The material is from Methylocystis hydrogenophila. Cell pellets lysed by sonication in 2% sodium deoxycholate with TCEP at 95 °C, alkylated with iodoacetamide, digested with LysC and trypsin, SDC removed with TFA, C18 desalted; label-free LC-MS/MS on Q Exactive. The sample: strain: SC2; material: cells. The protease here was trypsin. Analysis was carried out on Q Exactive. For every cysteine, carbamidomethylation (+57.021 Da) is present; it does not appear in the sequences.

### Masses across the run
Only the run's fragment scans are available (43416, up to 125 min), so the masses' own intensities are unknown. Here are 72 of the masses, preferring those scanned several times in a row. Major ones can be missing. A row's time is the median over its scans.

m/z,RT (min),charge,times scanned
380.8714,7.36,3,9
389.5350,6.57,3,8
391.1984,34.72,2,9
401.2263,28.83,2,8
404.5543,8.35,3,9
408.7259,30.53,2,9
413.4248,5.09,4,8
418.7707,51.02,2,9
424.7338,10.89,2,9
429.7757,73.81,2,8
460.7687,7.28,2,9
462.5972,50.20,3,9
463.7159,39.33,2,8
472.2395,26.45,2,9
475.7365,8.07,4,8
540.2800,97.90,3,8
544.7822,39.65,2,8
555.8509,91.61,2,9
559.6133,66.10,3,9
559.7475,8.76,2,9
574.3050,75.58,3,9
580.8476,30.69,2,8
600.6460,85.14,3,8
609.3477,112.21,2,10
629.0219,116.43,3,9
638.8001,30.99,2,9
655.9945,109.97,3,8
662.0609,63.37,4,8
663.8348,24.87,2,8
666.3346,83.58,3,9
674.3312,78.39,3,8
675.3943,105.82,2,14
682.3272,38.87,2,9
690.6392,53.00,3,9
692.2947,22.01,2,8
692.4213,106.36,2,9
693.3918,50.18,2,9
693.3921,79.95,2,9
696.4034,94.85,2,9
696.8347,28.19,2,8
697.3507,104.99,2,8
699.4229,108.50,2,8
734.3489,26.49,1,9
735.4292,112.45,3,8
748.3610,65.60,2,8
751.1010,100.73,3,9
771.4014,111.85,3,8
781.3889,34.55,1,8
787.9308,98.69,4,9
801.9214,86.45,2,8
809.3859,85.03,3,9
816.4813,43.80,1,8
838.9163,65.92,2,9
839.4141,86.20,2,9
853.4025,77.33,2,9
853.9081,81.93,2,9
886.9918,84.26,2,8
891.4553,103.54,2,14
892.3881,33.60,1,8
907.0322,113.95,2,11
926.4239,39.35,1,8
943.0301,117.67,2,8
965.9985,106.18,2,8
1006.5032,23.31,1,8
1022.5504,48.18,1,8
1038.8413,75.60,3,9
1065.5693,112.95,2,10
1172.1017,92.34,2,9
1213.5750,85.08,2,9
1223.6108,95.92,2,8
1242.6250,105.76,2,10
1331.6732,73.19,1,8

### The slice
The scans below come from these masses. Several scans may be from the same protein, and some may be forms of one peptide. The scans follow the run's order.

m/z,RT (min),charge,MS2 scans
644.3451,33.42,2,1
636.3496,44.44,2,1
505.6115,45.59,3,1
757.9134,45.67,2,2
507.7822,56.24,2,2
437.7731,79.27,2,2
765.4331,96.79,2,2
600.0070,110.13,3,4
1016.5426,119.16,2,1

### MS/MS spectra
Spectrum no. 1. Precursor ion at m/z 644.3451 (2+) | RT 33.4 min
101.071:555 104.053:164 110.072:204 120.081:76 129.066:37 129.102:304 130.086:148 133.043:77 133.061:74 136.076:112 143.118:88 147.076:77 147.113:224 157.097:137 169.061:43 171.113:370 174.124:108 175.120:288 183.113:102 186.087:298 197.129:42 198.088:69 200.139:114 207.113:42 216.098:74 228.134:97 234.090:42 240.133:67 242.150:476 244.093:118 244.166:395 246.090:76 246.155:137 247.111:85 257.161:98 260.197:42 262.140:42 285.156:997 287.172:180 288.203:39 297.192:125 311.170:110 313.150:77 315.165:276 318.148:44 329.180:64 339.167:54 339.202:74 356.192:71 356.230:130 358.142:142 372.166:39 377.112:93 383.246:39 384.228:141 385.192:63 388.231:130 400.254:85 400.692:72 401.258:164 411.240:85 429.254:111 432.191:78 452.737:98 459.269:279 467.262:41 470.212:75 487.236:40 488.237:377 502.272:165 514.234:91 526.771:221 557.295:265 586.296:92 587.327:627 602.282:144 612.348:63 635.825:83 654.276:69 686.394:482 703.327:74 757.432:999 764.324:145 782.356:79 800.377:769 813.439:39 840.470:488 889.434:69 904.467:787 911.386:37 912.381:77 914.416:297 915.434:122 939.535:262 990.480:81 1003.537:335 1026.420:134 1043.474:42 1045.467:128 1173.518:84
Top candidate: VGQVM[Oxidation]AVQANVR
Est. probability: 99%
Other candidates: nothing close
From: a variant or close relative of Complex I NDUFA9 subunit family protein (F7D13_10435, A0ABX6EI10, Methylocystis rosea)
Annotated peaks:
y1: 175.120
y3: 388.231
y4: 459.269
y5: 587.327
y6: 686.394
y7: 757.432
y8: 904.467
y8++: 452.737
y9: 1003.537
y9++: 502.272
b2: 157.097
b3: 285.156
b4: 384.228
y8-CH4SO: 840.470
y9-CH4SO: 939.535
y11-NH3++: 586.296
b5-CH4SO: 467.262
b5-NH3: 514.234
a2: 129.102
a3: 257.161
a4: 356.230
p-CH4SO++: 612.348
internal-VM[Oxidation]A: 318.148
internal-GQVM[Oxidation]: 432.191
Imm-Q: 101.071
Imm-M: 104.053

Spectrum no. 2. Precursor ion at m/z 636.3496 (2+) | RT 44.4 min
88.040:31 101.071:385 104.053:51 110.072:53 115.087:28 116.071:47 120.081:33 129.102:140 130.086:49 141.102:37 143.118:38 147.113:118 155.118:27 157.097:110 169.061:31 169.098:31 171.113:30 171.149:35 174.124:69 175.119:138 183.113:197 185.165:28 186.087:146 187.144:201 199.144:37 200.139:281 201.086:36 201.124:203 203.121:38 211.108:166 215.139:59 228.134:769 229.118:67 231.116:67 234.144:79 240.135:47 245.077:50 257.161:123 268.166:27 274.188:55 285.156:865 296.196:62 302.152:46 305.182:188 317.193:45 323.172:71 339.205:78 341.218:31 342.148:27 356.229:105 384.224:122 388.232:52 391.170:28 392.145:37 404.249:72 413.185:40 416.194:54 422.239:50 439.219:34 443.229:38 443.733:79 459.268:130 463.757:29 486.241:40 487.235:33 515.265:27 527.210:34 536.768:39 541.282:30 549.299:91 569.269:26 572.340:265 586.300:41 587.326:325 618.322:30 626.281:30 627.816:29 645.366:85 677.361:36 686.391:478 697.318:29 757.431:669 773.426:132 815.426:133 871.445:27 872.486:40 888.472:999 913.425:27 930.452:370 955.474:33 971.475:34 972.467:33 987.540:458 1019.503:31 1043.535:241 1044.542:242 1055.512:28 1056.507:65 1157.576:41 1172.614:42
Relative to scan 1, this peptide measures about 15.99 Da lighter. Recurring here: scan 1's b3, b4, y1, y3, y4, y5, y6 and y7. Shifted by that mass: that scan's y8 to 888.472, y9 to 987.540.
Top candidate: VGQVMAVQANVR
Est. probability: 99%
Other candidates: nothing close
From: a variant or close relative of Complex I NDUFA9 subunit family protein (F7D13_10435, A0ABX6EI10, Methylocystis rosea)
Annotated peaks:
y1: 175.119
y2: 274.188
y3: 388.232
y4: 459.268
y5: 587.326
y6: 686.391
y7: 757.431
y8: 888.472
y9: 987.540
y11: 1172.614
b2: 157.097
b3: 285.156
b4: 384.224
b5: 515.265
b6: 586.300
y8-NH3: 871.445
a2: 129.102
a3: 257.161
a4: 356.229
internal-AV-CO: 143.118
internal-AV: 171.113
internal-GQ: 186.087
internal-VM-CO: 203.121
internal-VM: 231.116
internal-VMA: 302.152
internal-GQVM: 416.194
Imm-Q: 101.071
Imm-M: 104.053
Likely also present: LNIDENPAVASK, charge 2, m/z 635.83; its peaks: y1 147.113, b2 228.134, y2 234.144, y3 305.182, b3 341.218, y4 404.249, y6 572.340, y8 815.426, y9 930.452, y10 1043.535, y11 1157.576

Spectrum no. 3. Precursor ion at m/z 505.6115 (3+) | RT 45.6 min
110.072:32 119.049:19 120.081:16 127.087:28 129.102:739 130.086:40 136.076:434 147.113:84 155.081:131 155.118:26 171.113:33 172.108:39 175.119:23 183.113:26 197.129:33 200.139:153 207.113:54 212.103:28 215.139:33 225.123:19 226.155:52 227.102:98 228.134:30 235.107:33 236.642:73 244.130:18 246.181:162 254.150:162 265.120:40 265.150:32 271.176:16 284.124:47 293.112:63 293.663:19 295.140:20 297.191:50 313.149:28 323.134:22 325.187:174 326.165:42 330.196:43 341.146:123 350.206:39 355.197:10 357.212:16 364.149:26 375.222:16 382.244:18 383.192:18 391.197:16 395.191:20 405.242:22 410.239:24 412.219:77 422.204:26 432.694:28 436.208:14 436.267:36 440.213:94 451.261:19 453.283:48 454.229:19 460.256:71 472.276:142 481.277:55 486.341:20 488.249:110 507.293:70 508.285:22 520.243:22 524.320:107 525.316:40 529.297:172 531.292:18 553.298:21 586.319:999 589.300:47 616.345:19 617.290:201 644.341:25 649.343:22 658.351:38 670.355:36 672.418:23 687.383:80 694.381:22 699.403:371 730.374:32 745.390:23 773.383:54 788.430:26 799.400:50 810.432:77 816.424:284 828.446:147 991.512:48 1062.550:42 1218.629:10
Top candidate: AKPGVAYELGGPEVK
Est. probability: 99%
Other candidates: nothing close
From: Complex I NDUFA9 subunit family protein (F7D13_10435, A0ABX6EI10, Methylocystis rosea)
Annotated peaks:
y1: 147.113
y2: 246.181
y3: 375.222
y4: 472.276
y4++: 236.642
y5: 529.297
y5++: 265.150
y6: 586.319
y6++: 293.663
y7: 699.403
y7++: 350.206
y8: 828.446
y9: 991.512
y10: 1062.550
y12: 1218.629
y13++: 658.351
b2: 200.139
b3: 297.191
b5: 453.283
b6: 524.320
b7: 687.383
b8: 816.424
y1-H2O: 129.102
y1-NH3: 130.086
y3-H2O: 357.212
y8-H2O: 810.432
y13-H2O++: 649.343
b2-NH3: 183.113
b6-NH3: 507.293
b6-NH3++: 254.150
b7-NH3: 670.355
b8-NH3: 799.400
a8: 788.430
internal-PG-CO: 127.087
internal-PG: 155.081
internal-VA: 171.113
internal-AY-CO: 207.113
internal-GGP: 212.103
internal-KP: 226.155
internal-PE: 227.102
internal-GVA: 228.134
internal-AY: 235.107
internal-YE-CO: 265.120
internal-GPE: 284.124
internal-YE: 293.112
internal-PGVA: 325.187
internal-GGPE: 341.146
internal-AYE: 364.149
internal-KPGV: 382.244
internal-GPEV: 383.192
internal-GVAY: 391.197
internal-PGVAY: 488.249
internal-PGVAYE: 617.290
Imm-Y: 136.076

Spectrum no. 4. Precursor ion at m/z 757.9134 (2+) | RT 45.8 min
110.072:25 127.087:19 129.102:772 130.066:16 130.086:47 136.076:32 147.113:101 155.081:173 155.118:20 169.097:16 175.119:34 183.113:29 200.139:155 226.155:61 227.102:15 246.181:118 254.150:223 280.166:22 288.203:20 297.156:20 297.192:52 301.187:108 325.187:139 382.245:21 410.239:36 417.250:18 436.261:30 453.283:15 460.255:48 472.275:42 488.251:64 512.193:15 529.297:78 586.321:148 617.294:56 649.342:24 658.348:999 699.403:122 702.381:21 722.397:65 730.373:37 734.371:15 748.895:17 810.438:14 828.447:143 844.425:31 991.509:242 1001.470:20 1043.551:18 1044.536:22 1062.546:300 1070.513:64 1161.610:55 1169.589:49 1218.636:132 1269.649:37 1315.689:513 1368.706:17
Same neutral mass as scan 3, in a different charge state and at about the same time. The peaks in common include that scan's y5, y6, y7, y8, y9, y10, y12 and y13++.
Top candidate: AKPGVAYELGGPEVK
Est. probability: 99%
Other candidates: nothing close
From: Complex I NDUFA9 subunit family protein (F7D13_10435, A0ABX6EI10, Methylocystis rosea)
Annotated peaks:
y1: 147.113
y2: 246.181
y4: 472.275
y5: 529.297
y6: 586.321
y7: 699.403
y8: 828.447
y9: 991.509
y10: 1062.546
y11: 1161.610
y12: 1218.636
y13: 1315.689
y13++: 658.348
y14++: 722.397
b2: 200.139
b3: 297.192
b5: 453.283
b11: 1043.551
b13: 1269.649
b14: 1368.706
y1-H2O: 129.102
y1-NH3: 130.086
y8-H2O: 810.438
y10-H2O: 1044.536
y13-H2O++: 649.342
b2-NH3: 183.113
b3-NH3: 280.166
internal-PG-CO: 127.087
internal-PG: 155.081
internal-KP: 226.155
internal-PE: 227.102
internal-PGV: 254.150
internal-PGVA: 325.187
internal-KPGV: 382.245
internal-PGVAY: 488.251
internal-PGVAYE: 617.294
Imm-Y: 136.076

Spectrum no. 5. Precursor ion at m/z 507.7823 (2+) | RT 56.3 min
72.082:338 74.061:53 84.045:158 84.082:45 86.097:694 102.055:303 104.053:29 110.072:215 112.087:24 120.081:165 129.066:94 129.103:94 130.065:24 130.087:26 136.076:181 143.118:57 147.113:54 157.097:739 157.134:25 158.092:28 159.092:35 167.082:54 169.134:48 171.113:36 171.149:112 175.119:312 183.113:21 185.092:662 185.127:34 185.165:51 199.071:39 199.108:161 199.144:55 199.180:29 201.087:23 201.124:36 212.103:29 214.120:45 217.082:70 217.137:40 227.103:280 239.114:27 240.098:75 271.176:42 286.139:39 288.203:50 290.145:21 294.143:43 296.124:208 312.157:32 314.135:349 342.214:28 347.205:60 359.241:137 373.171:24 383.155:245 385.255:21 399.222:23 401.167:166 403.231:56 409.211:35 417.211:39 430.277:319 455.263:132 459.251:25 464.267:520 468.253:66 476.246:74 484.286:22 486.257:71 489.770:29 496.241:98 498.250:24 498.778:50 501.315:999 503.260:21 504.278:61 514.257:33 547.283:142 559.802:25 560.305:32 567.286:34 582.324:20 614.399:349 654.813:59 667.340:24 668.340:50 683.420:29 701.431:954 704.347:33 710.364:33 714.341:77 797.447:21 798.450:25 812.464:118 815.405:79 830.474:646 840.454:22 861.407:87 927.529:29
Top candidate: SPESIAAALR
Est. probability: 99%
Other candidates: nothing close
From: Complex I NDUFA9 subunit family protein (F7D13_10435, A0ABX6EI10, Methylocystis rosea)
Annotated peaks:
y1: 175.119
y2: 288.203
y3: 359.241
y4: 430.277
y5: 501.315
y6: 614.399
y7: 701.431
y8: 830.474
y9: 927.529
y9++: 464.267
b2: 185.092
b3: 314.135
b4: 401.167
b9: 840.454
y1-NH3: 158.092
y2-NH3: 271.176
y3-NH3: 342.214
y5-NH3: 484.286
y7-H2O: 683.420
y8-H2O: 812.464
y9-H2O++: 455.263
b2-H2O: 167.082
b3-H2O: 296.124
b4-H2O: 383.155
b5-H2O: 496.241
a2: 157.097
a3: 286.139
a4: 373.171
p-H2O++: 498.778
internal-IA-CO: 157.134
internal-SI-H2O: 183.113
internal-IA: 185.127
internal-ES-H2O: 199.071
internal-PE-CO: 199.108
internal-SI: 201.124
internal-AAA: 214.120
internal-ES: 217.082
internal-PE: 227.103
Imm-E-H2O: 84.045
Imm-L/I: 86.097
Imm-E: 102.055
Imm-R-NH3: 112.087

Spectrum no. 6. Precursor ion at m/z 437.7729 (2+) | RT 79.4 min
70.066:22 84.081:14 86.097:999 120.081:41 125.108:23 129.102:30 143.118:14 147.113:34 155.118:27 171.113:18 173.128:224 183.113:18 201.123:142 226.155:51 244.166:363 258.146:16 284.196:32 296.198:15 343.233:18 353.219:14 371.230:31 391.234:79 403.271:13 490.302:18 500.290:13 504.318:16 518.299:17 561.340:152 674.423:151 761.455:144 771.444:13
Top candidate: LSLGLFPK
Est. probability: 99%
Other candidates: nothing close
From: Complex I NDUFA9 subunit family protein (F7D13_10435, A0ABX6EI10, Methylocystis rosea)
Annotated peaks:
y1: 147.113
y2: 244.166
y3: 391.234
y4: 504.318
y5: 561.340
y6: 674.423
y7: 761.455
b2: 201.123
b4: 371.230
y1-H2O: 129.102
y2-H2O: 226.155
b2-H2O: 183.113
b3-H2O: 296.198
b4-H2O: 353.219
a2: 173.128
a4: 343.233
internal-LG-CO: 143.118
internal-LG: 171.113
internal-SLG: 258.146
internal-LGL: 284.196
Imm-P: 70.066
Imm-K-NH3: 84.081
Imm-L/I: 86.097
Imm-F: 120.081

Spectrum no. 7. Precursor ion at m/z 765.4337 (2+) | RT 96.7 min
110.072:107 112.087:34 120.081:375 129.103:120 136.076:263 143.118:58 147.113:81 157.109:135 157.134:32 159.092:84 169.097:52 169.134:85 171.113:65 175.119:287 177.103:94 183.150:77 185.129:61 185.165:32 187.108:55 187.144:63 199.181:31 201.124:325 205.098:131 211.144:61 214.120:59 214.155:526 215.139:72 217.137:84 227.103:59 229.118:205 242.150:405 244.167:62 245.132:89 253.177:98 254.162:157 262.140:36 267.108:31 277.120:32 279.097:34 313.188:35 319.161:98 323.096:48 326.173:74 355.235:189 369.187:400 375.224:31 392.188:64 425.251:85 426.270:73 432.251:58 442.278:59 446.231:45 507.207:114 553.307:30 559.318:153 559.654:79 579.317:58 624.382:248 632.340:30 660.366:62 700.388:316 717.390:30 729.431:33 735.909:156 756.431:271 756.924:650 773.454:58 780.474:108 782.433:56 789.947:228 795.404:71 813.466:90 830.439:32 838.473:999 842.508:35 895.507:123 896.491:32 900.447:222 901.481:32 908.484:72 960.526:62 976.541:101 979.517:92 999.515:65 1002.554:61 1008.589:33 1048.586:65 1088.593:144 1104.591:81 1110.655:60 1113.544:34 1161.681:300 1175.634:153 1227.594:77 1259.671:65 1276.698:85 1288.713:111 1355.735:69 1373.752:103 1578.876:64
Top candidate: RPDLAFFLQPLGR
Est. probability: 98%
Other candidates: nothing close
From: Complex I NDUFA9 subunit family protein (F7D13_10435, A0ABX6EI10, Methylocystis rosea)
Annotated peaks:
y1: 175.119
y4: 442.278
y9: 1048.586
y10: 1161.681
y11: 1276.698
y12: 1373.752
b2: 254.162
b3: 369.187
b5: 553.307
b6: 700.388
b8: 960.526
b9: 1088.593
b12: 1355.735
y1-H2O: 157.109
y4-NH3: 425.251
y7-NH3: 813.466
y11-NH3: 1259.671
p-H2O++: 756.431
p-NH3++: 756.924
internal-PDL: 326.173
Imm-R-NH3: 112.087
Imm-F: 120.081

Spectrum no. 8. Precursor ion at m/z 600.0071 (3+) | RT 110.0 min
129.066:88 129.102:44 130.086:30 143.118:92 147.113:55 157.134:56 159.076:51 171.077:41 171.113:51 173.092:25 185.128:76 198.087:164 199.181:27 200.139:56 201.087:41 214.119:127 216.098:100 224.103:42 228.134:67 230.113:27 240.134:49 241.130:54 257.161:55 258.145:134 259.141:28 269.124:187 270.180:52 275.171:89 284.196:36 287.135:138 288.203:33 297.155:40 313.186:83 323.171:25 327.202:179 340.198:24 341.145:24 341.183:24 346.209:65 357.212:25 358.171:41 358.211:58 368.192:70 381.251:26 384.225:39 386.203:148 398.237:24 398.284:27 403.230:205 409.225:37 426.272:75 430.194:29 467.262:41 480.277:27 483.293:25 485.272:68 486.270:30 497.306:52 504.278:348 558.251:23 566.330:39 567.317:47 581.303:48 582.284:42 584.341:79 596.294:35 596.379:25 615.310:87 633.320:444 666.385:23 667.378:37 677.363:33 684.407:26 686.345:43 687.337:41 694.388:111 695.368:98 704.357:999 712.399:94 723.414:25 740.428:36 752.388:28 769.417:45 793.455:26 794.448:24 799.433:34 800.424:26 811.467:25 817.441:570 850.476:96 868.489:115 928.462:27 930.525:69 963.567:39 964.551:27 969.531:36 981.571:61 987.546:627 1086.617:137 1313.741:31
Top candidate: GASAVVNLVGILAETGAQK
Est. probability: 99%
Other candidates: nothing close
From: Complex I NDUFA9 subunit family protein (F7D13_10435, A0ABX6EI10, Methylocystis rosea)
Annotated peaks:
y1: 147.113
y2: 275.171
y3: 346.209
y4: 403.230
y5: 504.278
y6: 633.320
y7: 704.357
y8: 817.441
y8++: 409.225
y9: 930.525
y10: 987.546
y11: 1086.617
y13: 1313.741
b2: 129.066
b3: 216.098
b4: 287.135
b5: 386.203
b6: 485.272
b8: 712.399
b9: 811.467
b10: 868.489
b11: 981.571
y1-H2O: 129.102
y1-NH3: 130.086
y2-H2O: 257.161
y2-NH3: 258.145
y5-H2O: 486.270
y6-H2O: 615.310
y7-H2O: 686.345
y7-NH3: 687.337
y8-H2O: 799.433
y10-H2O: 969.531
b3-H2O: 198.087
b4-H2O: 269.124
b5-H2O: 368.192
b6-H2O: 467.262
b7-H2O: 581.303
b7-NH3: 582.284
b8-H2O: 694.388
b8-NH3: 695.368
b9-H2O: 793.455
b9-NH3: 794.448
b10-H2O: 850.476
b11-H2O: 963.567
b11-NH3: 964.551
a4: 259.141
a5: 358.211
a8: 684.407
internal-AV-CO: 143.118
internal-LA-CO: 157.134
internal-AS: 159.076
internal-AV: 171.113
internal-AE-CO: 173.092
internal-LA: 185.128
internal-NL-CO: 200.139
internal-AE: 201.087
internal-VN: 214.119
internal-NL: 228.134
internal-ASA: 230.113
internal-AVV: 270.180
internal-GIL: 284.196
internal-VVN: 313.186
internal-VNL: 327.202
internal-SAVV: 357.212
internal-TGAQ: 358.171
internal-AVVN: 384.225
internal-VVNL: 426.272

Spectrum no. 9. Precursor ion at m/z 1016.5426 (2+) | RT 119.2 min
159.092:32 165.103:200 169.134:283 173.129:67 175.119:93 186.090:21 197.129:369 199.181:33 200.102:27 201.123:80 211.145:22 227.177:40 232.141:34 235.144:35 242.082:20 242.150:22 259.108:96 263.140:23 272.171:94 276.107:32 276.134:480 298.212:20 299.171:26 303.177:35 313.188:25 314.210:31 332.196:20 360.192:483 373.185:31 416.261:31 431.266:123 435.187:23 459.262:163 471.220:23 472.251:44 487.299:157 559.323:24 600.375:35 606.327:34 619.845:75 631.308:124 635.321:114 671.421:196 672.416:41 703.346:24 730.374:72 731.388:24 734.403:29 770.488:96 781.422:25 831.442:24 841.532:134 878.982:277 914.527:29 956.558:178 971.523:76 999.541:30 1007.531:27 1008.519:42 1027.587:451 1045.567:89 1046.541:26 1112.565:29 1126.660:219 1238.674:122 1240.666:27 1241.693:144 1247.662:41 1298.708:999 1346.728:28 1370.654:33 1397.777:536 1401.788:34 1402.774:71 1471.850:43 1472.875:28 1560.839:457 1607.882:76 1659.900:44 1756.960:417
Top candidate: FQPVYVGDVADAVAIALAGR
Est. probability: 99%
Other candidates: nothing close
From: Complex I NDUFA9 subunit family protein (F7D13_10435, A0ABX6EI10, Methylocystis rosea)
Annotated peaks:
y1: 175.119
y2: 232.141
y3: 303.177
y4: 416.261
y5: 487.299
y6: 600.375
y7: 671.421
y8: 770.488
y9: 841.532
y10: 956.558
y11: 1027.587
y12: 1126.660
y13: 1241.693
y14: 1298.708
y15: 1397.777
y16: 1560.839
y17: 1659.900
y18: 1756.960
y18++: 878.982
b2: 276.134
b3: 373.185
b4: 472.251
b5: 635.321
b2-NH3: 259.108
p-H2O++: 1007.531
internal-PV-CO: 169.134
internal-PV: 197.129
internal-VY-CO: 235.144
internal-AVA: 242.150
internal-VY: 263.140
internal-IAL: 298.212
internal-ALAG: 313.188
internal-PVY: 360.192
internal-YVGD: 435.187
internal-PVYV: 459.262
internal-PVYVGD: 631.308

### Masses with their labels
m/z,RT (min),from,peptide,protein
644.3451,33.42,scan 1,VGQVM[Oxidation]AVQANVR,a variant or close relative of Complex I NDUFA9 subunit family protein (A0ABX6EI10)
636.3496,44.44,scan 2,VGQVMAVQANVR,a variant or close relative of Complex I NDUFA9 subunit family protein (A0ABX6EI10)
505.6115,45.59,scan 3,AKPGVAYELGGPEVK,Complex I NDUFA9 subunit family protein (A0ABX6EI10)
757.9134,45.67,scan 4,AKPGVAYELGGPEVK,Complex I NDUFA9 subunit family protein (A0ABX6EI10)
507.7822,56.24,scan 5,SPESIAAALR,Complex I NDUFA9 subunit family protein (A0ABX6EI10)
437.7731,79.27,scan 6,LSLGLFPK,Complex I NDUFA9 subunit family protein (A0ABX6EI10)
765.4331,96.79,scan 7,RPDLAFFLQPLGR,Complex I NDUFA9 subunit family protein (A0ABX6EI10)
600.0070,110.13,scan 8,GASAVVNLVGILAETGAQK,Complex I NDUFA9 subunit family protein (A0ABX6EI10)
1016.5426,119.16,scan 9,FQPVYVGDVADAVAIALAGR,Complex I NDUFA9 subunit family protein (A0ABX6EI10)

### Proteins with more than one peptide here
- Scans 1, 2, 3, 4, 5, 6, 7, 8 and 9: 7 peptides of Complex I NDUFA9 subunit family protein (F7D13_10435, A0ABX6EI10, Methylocystis rosea) or of its close relatives.